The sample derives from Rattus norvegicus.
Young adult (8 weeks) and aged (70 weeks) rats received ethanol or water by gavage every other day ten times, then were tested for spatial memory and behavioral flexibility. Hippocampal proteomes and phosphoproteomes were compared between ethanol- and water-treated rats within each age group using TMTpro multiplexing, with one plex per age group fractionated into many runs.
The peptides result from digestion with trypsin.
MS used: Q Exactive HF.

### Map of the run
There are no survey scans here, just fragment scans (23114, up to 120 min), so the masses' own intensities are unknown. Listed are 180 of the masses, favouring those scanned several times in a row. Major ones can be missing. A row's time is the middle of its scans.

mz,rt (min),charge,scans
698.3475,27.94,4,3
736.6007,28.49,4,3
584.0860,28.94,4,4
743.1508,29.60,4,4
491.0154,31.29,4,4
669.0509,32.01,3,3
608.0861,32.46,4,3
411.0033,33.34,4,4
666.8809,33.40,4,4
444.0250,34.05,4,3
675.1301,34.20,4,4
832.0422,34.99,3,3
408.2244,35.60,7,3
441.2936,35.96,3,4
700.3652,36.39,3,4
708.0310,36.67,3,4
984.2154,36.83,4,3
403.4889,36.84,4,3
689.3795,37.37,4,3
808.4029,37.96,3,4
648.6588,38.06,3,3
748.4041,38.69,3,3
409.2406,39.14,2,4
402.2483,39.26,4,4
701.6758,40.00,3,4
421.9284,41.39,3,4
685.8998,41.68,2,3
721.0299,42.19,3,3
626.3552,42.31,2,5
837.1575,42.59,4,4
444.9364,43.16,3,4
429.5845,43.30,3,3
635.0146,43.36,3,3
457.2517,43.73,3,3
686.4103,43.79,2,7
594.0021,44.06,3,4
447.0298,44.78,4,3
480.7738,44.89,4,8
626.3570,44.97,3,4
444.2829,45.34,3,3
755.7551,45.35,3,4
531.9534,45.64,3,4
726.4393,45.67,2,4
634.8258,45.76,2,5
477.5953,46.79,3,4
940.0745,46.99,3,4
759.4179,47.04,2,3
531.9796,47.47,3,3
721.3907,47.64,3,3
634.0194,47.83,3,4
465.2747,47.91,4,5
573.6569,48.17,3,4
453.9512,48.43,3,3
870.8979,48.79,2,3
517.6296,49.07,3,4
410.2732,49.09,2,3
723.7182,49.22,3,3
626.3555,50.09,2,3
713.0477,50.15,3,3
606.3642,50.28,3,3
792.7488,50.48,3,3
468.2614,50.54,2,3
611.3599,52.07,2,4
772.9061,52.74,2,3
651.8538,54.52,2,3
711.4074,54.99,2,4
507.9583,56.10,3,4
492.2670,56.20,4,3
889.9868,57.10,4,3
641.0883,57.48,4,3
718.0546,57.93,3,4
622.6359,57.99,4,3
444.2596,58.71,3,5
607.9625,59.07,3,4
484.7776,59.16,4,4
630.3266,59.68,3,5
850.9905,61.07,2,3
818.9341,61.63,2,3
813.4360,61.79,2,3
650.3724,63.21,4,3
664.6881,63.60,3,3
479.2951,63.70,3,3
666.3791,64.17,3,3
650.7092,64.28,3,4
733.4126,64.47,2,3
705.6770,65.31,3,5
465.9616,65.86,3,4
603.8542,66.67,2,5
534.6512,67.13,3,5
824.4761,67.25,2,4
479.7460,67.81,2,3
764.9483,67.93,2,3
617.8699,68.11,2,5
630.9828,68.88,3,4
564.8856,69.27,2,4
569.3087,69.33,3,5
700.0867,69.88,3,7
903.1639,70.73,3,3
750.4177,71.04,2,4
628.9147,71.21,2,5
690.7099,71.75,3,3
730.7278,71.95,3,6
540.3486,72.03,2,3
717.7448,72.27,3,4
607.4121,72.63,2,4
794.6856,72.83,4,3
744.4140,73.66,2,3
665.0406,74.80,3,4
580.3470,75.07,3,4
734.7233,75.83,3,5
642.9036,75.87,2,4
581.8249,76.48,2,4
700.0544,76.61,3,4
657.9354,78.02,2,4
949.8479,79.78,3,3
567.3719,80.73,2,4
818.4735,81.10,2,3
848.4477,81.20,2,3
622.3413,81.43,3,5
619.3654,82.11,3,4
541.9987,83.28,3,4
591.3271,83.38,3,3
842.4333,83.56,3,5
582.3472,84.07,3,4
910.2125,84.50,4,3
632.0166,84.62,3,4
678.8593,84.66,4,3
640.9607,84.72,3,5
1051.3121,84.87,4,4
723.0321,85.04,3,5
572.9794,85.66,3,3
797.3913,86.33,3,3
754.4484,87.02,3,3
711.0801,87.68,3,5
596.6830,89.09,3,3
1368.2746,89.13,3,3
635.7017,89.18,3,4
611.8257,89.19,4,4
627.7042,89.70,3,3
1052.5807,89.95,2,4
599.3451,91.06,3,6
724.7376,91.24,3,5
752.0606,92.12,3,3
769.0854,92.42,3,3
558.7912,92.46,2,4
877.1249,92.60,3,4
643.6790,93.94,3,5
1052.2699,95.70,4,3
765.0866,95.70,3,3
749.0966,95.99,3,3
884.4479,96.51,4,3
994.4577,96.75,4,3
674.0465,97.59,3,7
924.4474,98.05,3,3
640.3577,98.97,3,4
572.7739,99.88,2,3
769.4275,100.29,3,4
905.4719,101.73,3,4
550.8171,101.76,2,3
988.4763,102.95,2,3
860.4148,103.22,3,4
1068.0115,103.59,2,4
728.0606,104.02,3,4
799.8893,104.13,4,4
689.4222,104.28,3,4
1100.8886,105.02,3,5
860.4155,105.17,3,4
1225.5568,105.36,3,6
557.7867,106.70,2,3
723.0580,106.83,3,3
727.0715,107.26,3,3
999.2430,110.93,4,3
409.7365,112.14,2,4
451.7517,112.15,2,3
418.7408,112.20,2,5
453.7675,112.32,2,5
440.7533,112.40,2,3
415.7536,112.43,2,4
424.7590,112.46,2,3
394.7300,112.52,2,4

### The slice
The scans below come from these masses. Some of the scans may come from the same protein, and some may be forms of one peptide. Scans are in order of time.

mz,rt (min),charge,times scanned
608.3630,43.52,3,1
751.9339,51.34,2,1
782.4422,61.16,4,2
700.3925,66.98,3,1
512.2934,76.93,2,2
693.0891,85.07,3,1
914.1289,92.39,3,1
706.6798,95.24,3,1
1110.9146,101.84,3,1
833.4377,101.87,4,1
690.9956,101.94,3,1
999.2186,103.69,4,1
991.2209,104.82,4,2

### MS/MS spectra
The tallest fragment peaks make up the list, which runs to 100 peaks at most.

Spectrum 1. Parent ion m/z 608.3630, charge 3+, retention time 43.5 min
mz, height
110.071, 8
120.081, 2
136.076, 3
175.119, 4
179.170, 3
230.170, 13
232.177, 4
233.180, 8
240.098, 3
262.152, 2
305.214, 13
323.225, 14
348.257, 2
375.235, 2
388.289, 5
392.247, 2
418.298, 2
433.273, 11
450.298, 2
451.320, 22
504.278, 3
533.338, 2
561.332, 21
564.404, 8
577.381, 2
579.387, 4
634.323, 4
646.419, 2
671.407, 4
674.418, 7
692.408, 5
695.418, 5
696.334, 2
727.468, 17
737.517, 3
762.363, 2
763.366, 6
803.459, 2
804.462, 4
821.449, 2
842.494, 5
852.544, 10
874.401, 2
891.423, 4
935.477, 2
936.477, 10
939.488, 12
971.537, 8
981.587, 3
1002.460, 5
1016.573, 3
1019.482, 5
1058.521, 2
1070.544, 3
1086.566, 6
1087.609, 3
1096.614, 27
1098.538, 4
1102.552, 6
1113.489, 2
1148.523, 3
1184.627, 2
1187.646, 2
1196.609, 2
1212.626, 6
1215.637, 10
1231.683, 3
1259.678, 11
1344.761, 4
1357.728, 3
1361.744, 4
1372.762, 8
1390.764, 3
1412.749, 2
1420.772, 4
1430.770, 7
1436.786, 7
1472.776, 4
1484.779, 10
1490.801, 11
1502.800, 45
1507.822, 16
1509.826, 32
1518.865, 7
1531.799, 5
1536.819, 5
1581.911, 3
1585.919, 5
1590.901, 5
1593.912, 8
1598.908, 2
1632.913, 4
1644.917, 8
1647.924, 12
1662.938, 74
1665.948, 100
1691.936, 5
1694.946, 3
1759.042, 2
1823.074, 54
Marked peaks: 451.320 is y1; 564.404 is y2; 727.468 is y3; 842.494 is y4; 971.537 is y5; 1086.566 is y6; 737.517 is b1; 852.544 is b2; 981.587 is b3; 1096.614 is b4; 1259.678 is b5; 1372.762 is b6; 1231.683 is a5; 1344.761 is a6; 1823.074 is precursor; 136.076 is imm(Y); 305.214 is whole tag
Assignment: [TMTpro]-K[TMTpro]DEDYLK[TMTpro], 99%
From: Rho GTPase-activating protein 20 (Arhgap20, Q6REY9)

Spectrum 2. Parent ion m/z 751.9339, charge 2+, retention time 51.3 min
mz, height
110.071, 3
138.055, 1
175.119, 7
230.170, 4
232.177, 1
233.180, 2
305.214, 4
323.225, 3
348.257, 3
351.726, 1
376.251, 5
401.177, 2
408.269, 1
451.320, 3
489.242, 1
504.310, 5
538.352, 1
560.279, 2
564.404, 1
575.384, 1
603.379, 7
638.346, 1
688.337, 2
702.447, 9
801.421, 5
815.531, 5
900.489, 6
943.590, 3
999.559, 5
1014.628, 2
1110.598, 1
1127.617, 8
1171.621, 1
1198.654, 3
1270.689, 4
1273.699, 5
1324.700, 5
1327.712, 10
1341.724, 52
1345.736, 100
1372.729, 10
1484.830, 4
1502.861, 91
Marked peaks: 175.119 is y1; 489.242 is y4; 560.279 is y5; 688.337 is y6; 801.421 is y7; 900.489 is y8; 999.559 is y9; 1127.617 is y10; 376.251 is b1; 504.310 is b2; 603.379 is b3; 702.447 is b4; 815.531 is b5; 943.590 is b6; 1014.628 is b7; 401.177 is y3-NH3; 1110.598 is y10-NH3; 348.257 is a1; 575.384 is a3; 1502.861 is precursor; 305.214 is whole tag
Assignment: [TMTpro]-AQVVLQAANER, 99%
From: Fascin (Fscn1, P85845)

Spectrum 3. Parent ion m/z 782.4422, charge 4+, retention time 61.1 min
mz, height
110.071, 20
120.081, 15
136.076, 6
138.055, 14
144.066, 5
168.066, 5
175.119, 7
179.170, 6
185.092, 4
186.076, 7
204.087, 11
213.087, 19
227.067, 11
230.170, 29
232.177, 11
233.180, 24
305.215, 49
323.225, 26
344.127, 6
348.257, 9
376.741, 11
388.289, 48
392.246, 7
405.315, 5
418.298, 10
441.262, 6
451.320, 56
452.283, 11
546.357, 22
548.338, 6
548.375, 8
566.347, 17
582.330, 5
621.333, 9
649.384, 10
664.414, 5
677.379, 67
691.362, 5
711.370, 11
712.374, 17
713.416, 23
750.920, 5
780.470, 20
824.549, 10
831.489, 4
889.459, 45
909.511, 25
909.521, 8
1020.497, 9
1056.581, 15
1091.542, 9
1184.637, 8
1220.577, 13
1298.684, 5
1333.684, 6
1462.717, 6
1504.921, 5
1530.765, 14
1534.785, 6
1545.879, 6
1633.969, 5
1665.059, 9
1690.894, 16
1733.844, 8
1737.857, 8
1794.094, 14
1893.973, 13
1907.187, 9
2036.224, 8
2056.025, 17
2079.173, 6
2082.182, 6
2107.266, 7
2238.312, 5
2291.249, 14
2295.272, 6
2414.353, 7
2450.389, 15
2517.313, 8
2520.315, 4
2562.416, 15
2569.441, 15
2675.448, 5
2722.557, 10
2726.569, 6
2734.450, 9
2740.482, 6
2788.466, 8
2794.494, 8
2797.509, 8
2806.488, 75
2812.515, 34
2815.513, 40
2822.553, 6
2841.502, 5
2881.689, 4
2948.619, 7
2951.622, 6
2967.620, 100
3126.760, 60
Marked peaks: 451.320 is y1; 1665.059 is y6; 1794.094 is y7; 1907.187 is y8; 2036.224 is y9; 2107.266 is y10; 2238.312 is y11; 2450.389 is y13; 677.379 is b3; 889.459 is b5; 1020.497 is b6; 1091.542 is b7; 1220.577 is b8; 1333.684 is b9; 1462.717 is b10; 227.067 is b2-H2O; 649.384 is a3; 3126.760 is precursor; 344.127 is PDM internal; 120.081 is imm(F); 305.215 is whole tag
Assignment: [Acetyl]-SDK[TMTpro]PDMAEIEK[TMTpro]FDK[TMTpro]SK[TMTpro], 99%
From: Thymosin beta-4 (Tmsb4x, P62329)

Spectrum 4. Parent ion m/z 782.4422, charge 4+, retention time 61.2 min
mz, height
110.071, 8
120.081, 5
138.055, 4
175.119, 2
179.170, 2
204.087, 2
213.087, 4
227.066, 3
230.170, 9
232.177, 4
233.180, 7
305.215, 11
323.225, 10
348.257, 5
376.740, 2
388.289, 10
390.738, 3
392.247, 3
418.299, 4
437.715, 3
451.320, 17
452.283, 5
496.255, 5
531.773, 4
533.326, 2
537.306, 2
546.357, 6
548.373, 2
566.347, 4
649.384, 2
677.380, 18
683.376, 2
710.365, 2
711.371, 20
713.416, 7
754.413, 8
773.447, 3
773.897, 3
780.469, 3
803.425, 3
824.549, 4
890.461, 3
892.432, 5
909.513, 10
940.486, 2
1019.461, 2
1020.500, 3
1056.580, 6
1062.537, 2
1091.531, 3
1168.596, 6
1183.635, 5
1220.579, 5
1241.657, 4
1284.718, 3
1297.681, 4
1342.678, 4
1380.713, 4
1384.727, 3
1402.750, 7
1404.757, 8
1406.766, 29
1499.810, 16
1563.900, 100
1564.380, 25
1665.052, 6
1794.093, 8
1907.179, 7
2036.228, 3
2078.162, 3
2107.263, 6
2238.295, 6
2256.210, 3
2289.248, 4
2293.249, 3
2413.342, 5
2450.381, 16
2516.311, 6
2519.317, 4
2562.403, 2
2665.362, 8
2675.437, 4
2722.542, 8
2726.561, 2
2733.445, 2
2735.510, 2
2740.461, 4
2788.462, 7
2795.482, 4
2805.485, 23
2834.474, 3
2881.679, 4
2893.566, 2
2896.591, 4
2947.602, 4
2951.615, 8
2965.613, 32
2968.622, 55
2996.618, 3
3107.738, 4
Same precursor as scan 3 and at about the same time. Shared peaks include that scan's y1, y6, y7, y8, y9, y10, y11 and y13.
Marked peaks: 451.320 is y1; 1665.052 is y6; 1794.093 is y7; 1907.179 is y8; 2036.228 is y9; 2107.263 is y10; 2238.295 is y11; 2450.381 is y13; 677.380 is b3; 1020.500 is b6; 1091.531 is b7; 1220.579 is b8; 227.066 is b2-H2O; 649.384 is a3; 120.081 is imm(F); 305.215 is whole tag
Assignment: [Acetyl]-SDK[TMTpro]PDMAEIEK[TMTpro]FDK[TMTpro]SK[TMTpro], 90%
From: Thymosin beta-4 (Tmsb4x, P62329)

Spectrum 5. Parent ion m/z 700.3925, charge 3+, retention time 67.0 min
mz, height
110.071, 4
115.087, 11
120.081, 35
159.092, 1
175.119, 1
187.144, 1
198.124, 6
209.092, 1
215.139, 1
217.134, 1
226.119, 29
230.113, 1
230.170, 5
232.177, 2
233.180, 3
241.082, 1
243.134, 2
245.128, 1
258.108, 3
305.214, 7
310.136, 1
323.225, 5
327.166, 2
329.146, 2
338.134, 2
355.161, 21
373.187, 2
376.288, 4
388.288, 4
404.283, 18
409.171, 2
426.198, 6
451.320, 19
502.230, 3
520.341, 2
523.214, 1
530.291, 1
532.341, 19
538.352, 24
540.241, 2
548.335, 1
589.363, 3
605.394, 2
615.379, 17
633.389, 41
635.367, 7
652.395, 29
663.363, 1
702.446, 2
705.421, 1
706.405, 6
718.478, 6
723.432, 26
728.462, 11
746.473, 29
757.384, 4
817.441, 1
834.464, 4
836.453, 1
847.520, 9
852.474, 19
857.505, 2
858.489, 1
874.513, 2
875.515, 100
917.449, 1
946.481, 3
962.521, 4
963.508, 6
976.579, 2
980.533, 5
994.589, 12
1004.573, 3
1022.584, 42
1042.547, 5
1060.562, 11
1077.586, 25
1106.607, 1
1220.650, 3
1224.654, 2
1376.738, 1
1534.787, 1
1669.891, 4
Marked peaks: 451.320 is y1; 538.352 is y2; 652.395 is y3; 723.432 is y4; 852.474 is y5; 980.533 is y6; 1077.586 is y7; 1224.654 is y8; 404.283 is b1; 532.341 is b2; 633.389 is b3; 746.473 is b4; 875.515 is b5; 1022.584 is b6; 1376.738 is b9; 520.341 is y2-H2O; 635.367 is y3-NH3; 705.421 is y4-H2O; 706.405 is y4-NH3; 834.464 is y5-H2O; 962.521 is y6-H2O; 963.508 is y6-NH3; 1060.562 is y7-NH3; 530.291 is y7-H2O++; 615.379 is b3-H2O; 728.462 is b4-H2O; 857.505 is b5-H2O; 858.489 is b5-NH3; 1004.573 is b6-H2O; 376.288 is a1; 605.394 is a3; 718.478 is a4; 847.520 is a5; 994.589 is a6; 187.144 is TL-CO internal; 198.124 is PQ-CO internal; 215.139 is TL internal; 217.134 is FP-CO internal; 226.119 is PQ internal; 230.113 is QT internal; 243.134 is LE internal; 245.128 is FP internal; 258.108 is QE internal; 329.146 is QEA internal; 355.161 is PQE internal; 373.187 is FPQ internal; 426.198 is PQEA internal; 502.230 is EFPQ internal; 540.241 is PQEAN internal; 120.081 is imm(F); 305.214 is whole tag
Assignment: [TMTpro]-VQTLEFPQEANSK[TMTpro], 99%
From: small monomeric GTPase (Rab33a, D3ZCU8)

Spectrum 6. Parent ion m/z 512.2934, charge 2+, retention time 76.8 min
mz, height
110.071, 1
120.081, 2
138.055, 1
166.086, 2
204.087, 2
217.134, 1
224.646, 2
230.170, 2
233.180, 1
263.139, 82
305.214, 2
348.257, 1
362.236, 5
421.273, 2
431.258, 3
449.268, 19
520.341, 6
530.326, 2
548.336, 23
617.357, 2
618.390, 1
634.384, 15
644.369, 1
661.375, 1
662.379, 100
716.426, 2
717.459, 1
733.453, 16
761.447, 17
Marked peaks: 166.086 is y1; 263.139 is y2; 362.236 is b1; 449.268 is b2; 548.336 is b3; 662.379 is b4; 761.447 is b5; 431.258 is b2-H2O; 530.326 is b3-H2O; 644.369 is b4-H2O; 421.273 is a2; 520.341 is a3; 634.384 is a4; 733.453 is a5; 120.081 is imm(F); 305.214 is whole tag
Assignment: [TMTpro]-GSVNVPF, 99%
From: Thiosulfate sulfurtransferase (Tst, P24329)

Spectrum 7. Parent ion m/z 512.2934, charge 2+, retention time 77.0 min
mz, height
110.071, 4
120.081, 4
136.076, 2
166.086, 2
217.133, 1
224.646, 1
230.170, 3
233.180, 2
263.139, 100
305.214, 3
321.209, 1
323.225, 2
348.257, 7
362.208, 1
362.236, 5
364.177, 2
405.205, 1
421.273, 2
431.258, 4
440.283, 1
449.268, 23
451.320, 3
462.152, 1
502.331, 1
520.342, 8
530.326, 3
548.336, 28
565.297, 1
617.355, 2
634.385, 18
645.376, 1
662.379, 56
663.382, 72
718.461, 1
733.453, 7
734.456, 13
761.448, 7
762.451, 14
Same precursor as scan 6 and at about the same time. Shared peaks include that scan's b1, b2, b3, b4, b5, y1 and y2.
Marked peaks: 166.086 is y1; 263.139 is y2; 362.208 is y3; 362.236 is b1; 449.268 is b2; 548.336 is b3; 662.379 is b4; 761.448 is b5; 431.258 is b2-H2O; 530.326 is b3-H2O; 421.273 is a2; 520.342 is a3; 634.385 is a4; 733.453 is a5; 120.081 is imm(F); 305.214 is whole tag
Assignment: [TMTpro]-GSVNVPF, 99%
From: Thiosulfate sulfurtransferase (Tst, P24329)

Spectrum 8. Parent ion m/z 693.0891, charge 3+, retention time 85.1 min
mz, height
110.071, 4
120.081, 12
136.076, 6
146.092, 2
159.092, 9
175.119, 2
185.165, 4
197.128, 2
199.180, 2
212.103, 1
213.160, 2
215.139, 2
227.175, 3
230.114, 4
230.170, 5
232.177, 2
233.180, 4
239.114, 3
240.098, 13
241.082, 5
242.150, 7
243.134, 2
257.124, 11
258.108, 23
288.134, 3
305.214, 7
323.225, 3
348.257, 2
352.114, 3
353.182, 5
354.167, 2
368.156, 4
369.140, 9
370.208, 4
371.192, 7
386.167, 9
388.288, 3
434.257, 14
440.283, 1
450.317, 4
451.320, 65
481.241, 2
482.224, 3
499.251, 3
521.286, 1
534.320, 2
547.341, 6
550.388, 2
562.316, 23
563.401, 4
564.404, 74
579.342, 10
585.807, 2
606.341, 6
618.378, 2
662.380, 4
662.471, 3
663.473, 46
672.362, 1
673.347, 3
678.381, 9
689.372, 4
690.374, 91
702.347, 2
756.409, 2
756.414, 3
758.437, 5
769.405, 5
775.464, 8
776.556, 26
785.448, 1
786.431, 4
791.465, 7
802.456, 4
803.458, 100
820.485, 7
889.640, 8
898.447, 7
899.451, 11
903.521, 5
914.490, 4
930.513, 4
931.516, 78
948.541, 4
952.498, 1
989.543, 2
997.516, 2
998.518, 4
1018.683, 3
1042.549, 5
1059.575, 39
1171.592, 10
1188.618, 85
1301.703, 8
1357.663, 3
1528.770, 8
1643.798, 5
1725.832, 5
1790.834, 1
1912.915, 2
Marked peaks: 451.320 is y1; 564.404 is y2; 663.473 is y3; 776.556 is y4; 889.640 is y5; 1018.683 is y6; 434.257 is b1; 562.316 is b2; 690.374 is b3; 803.458 is b4; 931.516 is b5; 1059.575 is b6; 1188.618 is b7; 1301.703 is b8; 672.362 is b3-H2O; 673.347 is b3-NH3; 785.448 is b4-H2O; 786.431 is b4-NH3; 914.490 is b5-NH3; 1042.549 is b6-NH3; 1171.592 is b7-NH3; 534.320 is a2; 662.380 is a3; 775.464 is a4; 903.521 is a5; 185.165 is LV-CO internal; 199.180 is LL-CO internal; 213.160 is LV internal; 215.139 is EL-CO internal; 227.175 is LL internal; 230.114 is QE-CO internal; 240.098 is QE-H2O internal; 242.150 is QL internal; 243.134 is EL internal; 257.124 is QQ internal; 258.108 is QE internal; 353.182 is QEL-H2O internal; 368.156 is QQE-H2O internal; 370.208 is QQL internal; 371.192 is QEL internal; 386.167 is QQE internal; 499.251 is LQQE internal; 305.214 is whole tag
Assignment: [TMTpro]-EQQLQQELLVLK[TMTpro], 99%
From: Histone deacetylase (Hdac5, A0A8I6G4R8)

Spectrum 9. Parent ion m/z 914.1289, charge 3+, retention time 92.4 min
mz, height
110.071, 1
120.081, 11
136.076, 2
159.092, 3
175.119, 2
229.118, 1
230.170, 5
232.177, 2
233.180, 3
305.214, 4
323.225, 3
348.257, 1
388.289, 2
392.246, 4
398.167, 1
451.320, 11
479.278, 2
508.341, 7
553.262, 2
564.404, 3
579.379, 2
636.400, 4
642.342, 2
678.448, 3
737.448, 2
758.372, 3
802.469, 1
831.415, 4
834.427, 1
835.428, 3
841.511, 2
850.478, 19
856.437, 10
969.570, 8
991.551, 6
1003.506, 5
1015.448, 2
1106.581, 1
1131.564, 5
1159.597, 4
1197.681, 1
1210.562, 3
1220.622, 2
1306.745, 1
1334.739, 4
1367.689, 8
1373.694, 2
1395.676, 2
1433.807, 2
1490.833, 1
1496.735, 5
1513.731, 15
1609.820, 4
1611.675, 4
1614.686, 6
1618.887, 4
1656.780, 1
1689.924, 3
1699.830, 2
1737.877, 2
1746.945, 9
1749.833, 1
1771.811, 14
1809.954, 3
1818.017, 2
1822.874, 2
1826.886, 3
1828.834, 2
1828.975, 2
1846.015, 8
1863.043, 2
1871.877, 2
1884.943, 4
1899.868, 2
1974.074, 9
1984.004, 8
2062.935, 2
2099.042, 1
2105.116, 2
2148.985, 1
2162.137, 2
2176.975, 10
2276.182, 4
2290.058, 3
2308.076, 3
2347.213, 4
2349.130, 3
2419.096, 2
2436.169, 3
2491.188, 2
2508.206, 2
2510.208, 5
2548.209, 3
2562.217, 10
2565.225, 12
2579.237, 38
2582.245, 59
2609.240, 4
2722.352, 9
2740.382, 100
Marked peaks: 451.320 is y1; 564.404 is y2; 678.448 is y3; 841.511 is y4; 969.570 is y6; 1106.581 is y7; 1220.622 is y8; 1367.689 is y9; 1496.735 is y10; 1609.820 is y11; 1737.877 is y12; 1884.943 is y13; 1984.004 is y14; 2099.042 is y15; 2349.130 is y17; 392.246 is b1; 479.278 is b2; 642.342 is b3; 856.437 is b5; 1003.506 is b6; 1131.564 is b7; 1373.694 is b9; 1771.811 is b12; 1828.834 is b13; 1899.868 is b14; 2062.935 is b15; 2176.975 is b16; 2290.058 is b17; 1871.877 is a14; 2148.985 is a16; 2740.382 is precursor; 120.081 is imm(F); 136.076 is imm(Y); 305.214 is whole tag
Assignment: [TMTpro]-SSYDVFQLEFNDGAYNIK[TMTpro], carrying a sodium ion in place of a proton (+21.982 Da) at an undetermined site, 90%
From: Fascin (Fscn1, P85845)

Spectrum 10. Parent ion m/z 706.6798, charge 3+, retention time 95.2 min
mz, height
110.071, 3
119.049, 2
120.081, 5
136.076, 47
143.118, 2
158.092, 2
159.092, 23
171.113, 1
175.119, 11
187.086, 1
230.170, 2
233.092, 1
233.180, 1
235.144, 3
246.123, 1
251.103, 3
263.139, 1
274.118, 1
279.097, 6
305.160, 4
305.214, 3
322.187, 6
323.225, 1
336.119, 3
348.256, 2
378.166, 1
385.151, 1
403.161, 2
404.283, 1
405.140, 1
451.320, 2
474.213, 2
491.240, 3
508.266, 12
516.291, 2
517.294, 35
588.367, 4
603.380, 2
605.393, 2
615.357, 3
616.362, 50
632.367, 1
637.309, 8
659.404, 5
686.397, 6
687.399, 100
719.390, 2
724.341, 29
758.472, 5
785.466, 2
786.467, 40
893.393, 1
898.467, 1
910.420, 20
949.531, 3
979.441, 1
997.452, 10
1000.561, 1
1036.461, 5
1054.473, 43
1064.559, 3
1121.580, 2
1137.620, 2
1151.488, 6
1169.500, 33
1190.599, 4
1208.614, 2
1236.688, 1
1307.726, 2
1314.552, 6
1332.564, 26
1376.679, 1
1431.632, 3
Marked peaks: 175.119 is y1; 322.187 is y2; 508.266 is y3; 637.309 is y4; 724.341 is y5; 910.420 is y6; 997.452 is y7; 1054.473 is y8; 1169.500 is y9; 1332.564 is y10; 1431.632 is y11; 517.294 is b2; 616.362 is b3; 687.399 is b4; 786.467 is b5; 949.531 is b6; 1064.559 is b7; 1121.580 is b8; 1208.614 is b9; 158.092 is y1-NH3; 305.160 is y2-NH3; 491.240 is y3-NH3; 246.123 is y3-NH3++; 893.393 is y6-NH3; 979.441 is y7-H2O; 1036.461 is y8-H2O; 1151.488 is y9-H2O; 1314.552 is y10-H2O; 1190.599 is b9-H2O; 1376.679 is b10-H2O; 588.367 is a3; 659.404 is a4; 758.472 is a5; 143.118 is VA-CO internal; 171.113 is VA internal; 235.144 is VY-CO internal; 251.103 is YD-CO internal; 263.139 is VY internal; 274.118 is SW internal; 279.097 is YD internal; 336.119 is YDG internal; 378.166 is VYD internal; 385.151 is WSE-H2O internal; 403.161 is WSE internal; 120.081 is imm(F); 136.076 is imm(Y); 159.092 is imm(W); 305.214 is whole tag
Assignment: [TMTpro]-PDVAVYDGSWSEWFR, 99%
From: Thiosulfate sulfurtransferase (Tst, P24329)

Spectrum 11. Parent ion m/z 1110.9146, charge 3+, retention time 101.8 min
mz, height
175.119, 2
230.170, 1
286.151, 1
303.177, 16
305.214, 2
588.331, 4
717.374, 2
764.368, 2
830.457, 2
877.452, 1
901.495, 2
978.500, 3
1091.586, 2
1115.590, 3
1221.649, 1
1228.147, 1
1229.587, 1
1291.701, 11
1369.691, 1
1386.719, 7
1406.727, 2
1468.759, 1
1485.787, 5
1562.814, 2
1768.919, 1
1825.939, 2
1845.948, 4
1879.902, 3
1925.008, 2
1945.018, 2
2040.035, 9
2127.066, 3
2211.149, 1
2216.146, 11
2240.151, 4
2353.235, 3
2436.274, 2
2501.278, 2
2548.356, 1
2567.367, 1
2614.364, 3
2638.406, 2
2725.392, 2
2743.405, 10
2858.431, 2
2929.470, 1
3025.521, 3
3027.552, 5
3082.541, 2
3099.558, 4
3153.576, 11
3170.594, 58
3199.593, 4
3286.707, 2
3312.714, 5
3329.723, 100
Marked peaks: 175.119 is y1; 303.177 is y2; 764.368 is y6; 877.452 is y7; 978.500 is y8; 1091.586 is y9; 1291.701 is y11; 1406.727 is y12; 1562.814 is y14; 1845.948 is y16; 1945.018 is y17; 2216.146 is y19; 2501.278 is y22; 2614.364 is y23; 2743.405 is y24; 2858.431 is y25; 2929.470 is y26; 588.331 is b3; 717.374 is b4; 830.457 is b5; 901.495 is b6; 1115.590 is b8; 1386.719 is b10; 1485.787 is b11; 1768.919 is b13; 1825.939 is b14; 1925.008 is b15; 2040.035 is b16; 2127.066 is b17; 2240.151 is b18; 2353.235 is b19; 2567.367 is b21; 2638.406 is b22; 286.151 is y2-NH3; 2725.392 is y24-H2O; 1369.691 is b10-NH3; 1468.759 is b11-NH3; 2436.274 is b20-H2O; 305.214 is whole tag
Assignment: [TMTpro]-PADEIAVDRDVPWGVDSLITLAFQDQR, 99%
From: Fascin (Fscn1, P85845)

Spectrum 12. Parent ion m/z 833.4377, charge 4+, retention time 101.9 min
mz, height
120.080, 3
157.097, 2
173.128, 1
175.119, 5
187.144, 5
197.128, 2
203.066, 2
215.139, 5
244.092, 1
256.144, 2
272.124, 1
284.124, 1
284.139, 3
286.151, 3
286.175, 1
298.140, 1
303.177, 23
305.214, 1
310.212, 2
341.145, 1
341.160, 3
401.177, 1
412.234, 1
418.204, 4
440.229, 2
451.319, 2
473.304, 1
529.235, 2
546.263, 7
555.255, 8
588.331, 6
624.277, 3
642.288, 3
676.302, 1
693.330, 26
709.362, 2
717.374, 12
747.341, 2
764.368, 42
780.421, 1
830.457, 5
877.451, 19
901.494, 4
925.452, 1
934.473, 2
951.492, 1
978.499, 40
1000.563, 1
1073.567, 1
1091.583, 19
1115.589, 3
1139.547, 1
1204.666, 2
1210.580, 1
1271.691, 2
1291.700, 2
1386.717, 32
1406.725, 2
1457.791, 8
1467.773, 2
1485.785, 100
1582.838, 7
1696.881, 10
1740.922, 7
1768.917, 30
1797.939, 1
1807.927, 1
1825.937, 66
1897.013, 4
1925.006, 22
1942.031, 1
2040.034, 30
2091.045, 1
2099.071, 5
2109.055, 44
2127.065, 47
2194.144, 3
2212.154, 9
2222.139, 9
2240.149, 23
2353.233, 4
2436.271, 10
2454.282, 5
Same neutral mass as scan 11, in a different charge state and at about the same time. The peaks in common include that scan's y1, y2, y6, y7, y8, y9, y11 and y12.
Marked peaks: 175.119 is y1; 303.177 is y2; 418.204 is y3; 546.263 is y4; 693.330 is y5; 764.368 is y6; 877.451 is y7; 978.499 is y8; 1091.583 is y9; 1204.666 is y10; 1291.700 is y11; 1406.725 is y12; 473.304 is b2; 588.331 is b3; 717.374 is b4; 830.457 is b5; 901.494 is b6; 1000.563 is b7; 1115.589 is b8; 1271.691 is b9; 1386.717 is b10; 1485.785 is b11; 1582.838 is b12; 1768.917 is b13; 1825.937 is b14; 1925.006 is b15; 2040.034 is b16; 2127.065 is b17; 2240.149 is b18; 2353.233 is b19; 2454.282 is b20; 286.151 is y2-NH3; 401.177 is y3-NH3; 529.235 is y4-NH3; 676.302 is y5-NH3; 747.341 is y6-NH3; 1073.567 is y9-H2O; 1467.773 is b11-H2O; 1807.927 is b14-H2O; 2109.055 is b17-H2O; 2222.139 is b18-H2O; 2436.271 is b20-H2O; 1457.791 is a11; 1740.922 is a13; 1797.939 is a14; 1897.013 is a15; 2099.071 is a17; 2212.154 is a18; 157.097 is GV internal; 187.144 is IT-CO internal; 197.128 is VP internal; 203.066 is DS internal; 215.139 is IT internal; 244.092 is QD internal; 256.144 is PW-CO internal; 272.124 is GVD internal; 284.139 is PW internal; 286.175 is TLA internal; 341.160 is PWG internal; 440.229 is VPWG internal; 555.255 is PWGVD internal; 642.288 is PWGVDS internal; 120.080 is imm(F); 305.214 is whole tag
Assignment: [TMTpro]-PADEIAVDRDVPWGVDSLITLAFQDQR, 98%
From: Fascin (Fscn1, P85845)

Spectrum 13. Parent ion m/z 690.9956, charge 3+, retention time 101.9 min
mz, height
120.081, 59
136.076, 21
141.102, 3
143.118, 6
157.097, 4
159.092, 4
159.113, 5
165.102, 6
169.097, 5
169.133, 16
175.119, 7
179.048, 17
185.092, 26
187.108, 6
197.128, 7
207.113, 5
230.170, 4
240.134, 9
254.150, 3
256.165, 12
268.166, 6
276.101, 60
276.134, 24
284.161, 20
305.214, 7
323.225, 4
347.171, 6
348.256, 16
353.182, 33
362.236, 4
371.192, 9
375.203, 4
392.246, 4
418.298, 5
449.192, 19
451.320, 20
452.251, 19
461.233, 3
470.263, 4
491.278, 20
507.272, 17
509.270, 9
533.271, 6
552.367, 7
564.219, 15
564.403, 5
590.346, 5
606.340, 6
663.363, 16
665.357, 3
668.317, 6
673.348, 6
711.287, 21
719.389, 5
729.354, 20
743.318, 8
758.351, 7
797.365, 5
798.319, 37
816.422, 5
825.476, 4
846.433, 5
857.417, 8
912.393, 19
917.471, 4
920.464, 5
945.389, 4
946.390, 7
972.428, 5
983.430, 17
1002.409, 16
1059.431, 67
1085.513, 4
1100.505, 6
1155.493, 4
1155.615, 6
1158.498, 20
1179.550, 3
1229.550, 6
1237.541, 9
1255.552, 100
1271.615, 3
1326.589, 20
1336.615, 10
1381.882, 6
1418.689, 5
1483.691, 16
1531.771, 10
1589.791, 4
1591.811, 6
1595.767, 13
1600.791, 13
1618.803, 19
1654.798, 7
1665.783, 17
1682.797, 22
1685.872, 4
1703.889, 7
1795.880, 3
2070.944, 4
Marked peaks: 175.119 is y1; 449.192 is y3; 564.219 is y4; 711.287 is y5; 798.319 is y6; 945.389 is y7; 1002.409 is y8; 1059.431 is y9; 1158.498 is y10; 1255.552 is y11; 1326.589 is y12; 185.092 is b2; 284.161 is b3; 371.192 is b4; 470.263 is b5; 816.422 is b8; 1237.541 is y11-H2O; 353.182 is b4-H2O; 452.251 is b5-H2O; 157.097 is a2; 256.165 is a3; 141.102 is AP-CO internal; 159.113 is VS-CO internal; 169.097 is AP internal; 169.133 is PV-CO internal; 187.108 is VS internal; 197.128 is PV internal; 254.150 is PVG internal; 268.166 is APV internal; 276.134 is FQ internal; 347.171 is FQA internal; 375.203 is VFQ internal; 120.081 is imm(F)
Assignment: [Acetyl]-AAVSVFQAPVGGFSFDNC[Carbamidomethyl]R, 99%
From: Proteasome subunit beta type-7 (Psmb7, Q9JHW0)

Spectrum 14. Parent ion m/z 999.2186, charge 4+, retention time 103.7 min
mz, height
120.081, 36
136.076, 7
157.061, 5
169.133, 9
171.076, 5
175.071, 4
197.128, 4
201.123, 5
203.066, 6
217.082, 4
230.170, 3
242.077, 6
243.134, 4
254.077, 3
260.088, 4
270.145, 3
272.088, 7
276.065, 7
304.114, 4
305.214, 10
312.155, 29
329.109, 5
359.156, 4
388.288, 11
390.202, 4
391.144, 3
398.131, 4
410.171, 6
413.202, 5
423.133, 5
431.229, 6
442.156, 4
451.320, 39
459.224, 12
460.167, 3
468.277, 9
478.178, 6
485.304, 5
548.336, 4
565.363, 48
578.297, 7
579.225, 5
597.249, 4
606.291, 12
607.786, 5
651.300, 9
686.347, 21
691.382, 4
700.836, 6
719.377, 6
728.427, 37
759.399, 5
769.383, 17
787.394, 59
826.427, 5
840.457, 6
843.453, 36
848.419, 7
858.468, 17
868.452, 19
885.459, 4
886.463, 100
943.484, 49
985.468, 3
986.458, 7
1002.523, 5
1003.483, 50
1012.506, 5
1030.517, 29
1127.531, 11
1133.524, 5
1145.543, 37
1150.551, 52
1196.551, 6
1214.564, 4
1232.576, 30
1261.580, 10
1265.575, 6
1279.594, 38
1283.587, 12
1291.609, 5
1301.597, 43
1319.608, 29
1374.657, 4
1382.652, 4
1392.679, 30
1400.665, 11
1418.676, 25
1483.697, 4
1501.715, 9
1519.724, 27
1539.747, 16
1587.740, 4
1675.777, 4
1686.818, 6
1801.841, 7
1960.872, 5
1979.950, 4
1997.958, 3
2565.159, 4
Marked peaks: 451.320 is y1; 565.363 is y2; 728.427 is y3; 843.453 is y4; 1003.483 is y5; 1150.551 is y6; 1279.594 is y7; 1392.679 is y8; 1539.747 is y9; 1686.818 is y10; 1801.841 is y11; 1997.958 is y13; 468.277 is b1; 686.347 is b2; 787.394 is b3; 886.463 is b4; 943.484 is b5; 1030.517 is b6; 1145.543 is b7; 1232.576 is b8; 1319.608 is b9; 1418.676 is b10; 1519.724 is b11; 548.336 is y2-NH3; 826.427 is y4-NH3; 985.468 is y5-H2O; 986.458 is y5-NH3; 1133.524 is y6-NH3; 1261.580 is y7-H2O; 1374.657 is y8-H2O; 1979.950 is y13-H2O; 769.383 is b3-H2O; 868.452 is b4-H2O; 1012.506 is b6-H2O; 1127.531 is b7-H2O; 1214.564 is b8-H2O; 1301.597 is b9-H2O; 1400.665 is b10-H2O; 1501.715 is b11-H2O; 1675.777 is b13-H2O; 759.399 is a3; 858.468 is a4; 1002.523 is a6; 1291.609 is a9; 157.061 is SS-H2O internal; 169.133 is PV-CO internal; 175.071 is SS internal; 197.128 is PV internal; 201.123 is TV internal; 203.066 is SD internal; 217.082 is DT internal; 242.077 is GSD-H2O internal; 243.134 is LE internal; 260.088 is GSD internal; 276.065 is C[Carbamidomethyl]D internal; 304.114 is SDT internal; 312.155 is PVD internal; 359.156 is VGSD internal; 390.202 is FLE internal; 391.144 is SSDT internal; 410.171 is DFF internal; 413.202 is DTPV internal; 423.133 is FC[Carbamidomethyl]D internal; 459.224 is PVDF internal; 606.291 is PVDFF internal; 719.377 is PVDFFL internal; 120.081 is imm(F); 136.076 is imm(Y); 305.214 is whole tag
Assignment: [TMTpro]-YW[Dioxidation]TVGSDSSVTSSSDTPVDFFLEFC[Carbamidomethyl]DYNK[TMTpro], 90%
From: Fascin (Fscn1, P85845)

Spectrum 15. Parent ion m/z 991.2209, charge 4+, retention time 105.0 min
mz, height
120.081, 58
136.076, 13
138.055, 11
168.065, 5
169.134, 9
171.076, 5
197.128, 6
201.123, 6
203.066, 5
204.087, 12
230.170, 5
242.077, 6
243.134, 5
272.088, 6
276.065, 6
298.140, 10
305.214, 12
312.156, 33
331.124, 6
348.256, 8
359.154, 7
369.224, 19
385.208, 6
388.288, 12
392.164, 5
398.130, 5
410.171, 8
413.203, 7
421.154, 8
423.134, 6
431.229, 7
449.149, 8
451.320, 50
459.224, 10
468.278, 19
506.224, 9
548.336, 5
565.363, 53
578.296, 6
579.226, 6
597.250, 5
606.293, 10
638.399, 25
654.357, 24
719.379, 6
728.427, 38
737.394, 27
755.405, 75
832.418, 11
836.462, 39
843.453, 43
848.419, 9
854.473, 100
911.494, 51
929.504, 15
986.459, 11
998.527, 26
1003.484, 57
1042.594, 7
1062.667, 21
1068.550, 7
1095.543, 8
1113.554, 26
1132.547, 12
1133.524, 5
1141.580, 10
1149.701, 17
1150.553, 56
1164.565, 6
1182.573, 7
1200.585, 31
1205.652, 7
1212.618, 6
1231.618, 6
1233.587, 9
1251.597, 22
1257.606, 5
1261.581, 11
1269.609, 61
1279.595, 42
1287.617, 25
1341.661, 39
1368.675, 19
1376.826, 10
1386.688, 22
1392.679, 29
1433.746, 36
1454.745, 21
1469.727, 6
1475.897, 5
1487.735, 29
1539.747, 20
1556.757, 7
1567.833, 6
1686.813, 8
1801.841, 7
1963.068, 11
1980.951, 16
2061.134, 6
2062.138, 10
Relative to scan 14, the neutral mass is about 31.99 Da lighter. Shared peaks include scan 14's y4, y5, y6, y7, y8, y9, y10 and y11. Moved by the same mass: scan 14's b2 to 654.357, b3 to 755.405, b4 to 854.473, b5 to 911.494, b6 to 998.527.
Marked peaks: 451.320 is y1; 565.363 is y2; 728.427 is y3; 843.453 is y4; 1003.484 is y5; 1150.553 is y6; 1279.595 is y7; 1392.679 is y8; 1539.747 is y9; 1686.813 is y10; 1801.841 is y11; 468.278 is b1; 654.357 is b2; 755.405 is b3; 854.473 is b4; 911.494 is b5; 998.527 is b6; 1113.554 is b7; 1200.585 is b8; 1287.617 is b9; 1386.688 is b10; 1487.735 is b11; 548.336 is y2-NH3; 986.459 is y5-NH3; 1132.547 is y6-H2O; 1133.524 is y6-NH3; 1261.581 is y7-H2O; 1980.951 is y13-NH3; 737.394 is b3-H2O; 836.462 is b4-H2O; 1095.543 is b7-H2O; 1182.573 is b8-H2O; 1269.609 is b9-H2O; 1368.675 is b10-H2O; 1469.727 is b11-H2O; 1556.757 is b12-H2O; 169.134 is PV-CO internal; 197.128 is PV internal; 201.123 is TV internal; 203.066 is SD internal; 243.134 is LE internal; 276.065 is C[Carbamidomethyl]D internal; 312.156 is PVD internal; 359.154 is VGSD internal; 410.171 is DFF internal; 413.203 is DTPV internal; 423.134 is FC[Carbamidomethyl]D internal; 459.224 is PVDF internal; 606.293 is PVDFF internal; 719.379 is PVDFFL internal; 120.081 is imm(F); 136.076 is imm(Y); 305.214 is whole tag
Assignment: [TMTpro]-YWTVGSDSSVTSSSDTPVDFFLEFC[Carbamidomethyl]DYNK[TMTpro], 99%
From: Fascin (Fscn1, P85845)

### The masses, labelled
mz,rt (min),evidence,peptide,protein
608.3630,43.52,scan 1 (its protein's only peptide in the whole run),[TMTpro]-K[TMTpro]DEDYLK[TMTpro],Arhgap20 (rests on one peptide)
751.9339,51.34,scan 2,[TMTpro]-AQVVLQAANER,Fscn1
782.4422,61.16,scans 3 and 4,[Acetyl]-SDK[TMTpro]PDMAEIEK[TMTpro]FDK[TMTpro]SK[TMTpro],Tmsb4x
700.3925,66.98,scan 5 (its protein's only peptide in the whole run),[TMTpro]-VQTLEFPQEANSK[TMTpro],Rab33a (rests on one peptide)
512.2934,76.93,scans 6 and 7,[TMTpro]-GSVNVPF,Tst
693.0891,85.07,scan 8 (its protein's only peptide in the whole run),[TMTpro]-EQQLQQELLVLK[TMTpro],Hdac5 (rests on one peptide)
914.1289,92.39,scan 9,"[TMTpro]-SSYDVFQLEFNDGAYNIK[TMTpro] plus a sodium ion in place of a proton (+21.982 Da), site not determined",Fscn1
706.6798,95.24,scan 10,[TMTpro]-PDVAVYDGSWSEWFR,Tst
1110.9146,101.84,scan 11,[TMTpro]-PADEIAVDRDVPWGVDSLITLAFQDQR,Fscn1
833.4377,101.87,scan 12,[TMTpro]-PADEIAVDRDVPWGVDSLITLAFQDQR,Fscn1
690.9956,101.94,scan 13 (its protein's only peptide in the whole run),[Acetyl]-AAVSVFQAPVGGFSFDNC[Carbamidomethyl]R,Psmb7 (rests on one peptide)
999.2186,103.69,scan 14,[TMTpro]-YW[Dioxidation]TVGSDSSVTSSSDTPVDFFLEFC[Carbamidomethyl]DYNK[TMTpro],Fscn1
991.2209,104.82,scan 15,[TMTpro]-YWTVGSDSSVTSSSDTPVDFFLEFC[Carbamidomethyl]DYNK[TMTpro],Fscn1

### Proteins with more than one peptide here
- Scans 2, 9, 11, 12, 14 and 15: 4 peptides of Fascin (Fscn1, P85845). These scans cover residues 159-185, 261-271, 409-426 and 432-460 of its 493 residues.
- Scans 6, 7 and 10: 2 peptides of Thiosulfate sulfurtransferase (Tst, P24329). These scans cover residues 207-213 and 267-281 of its 297 residues.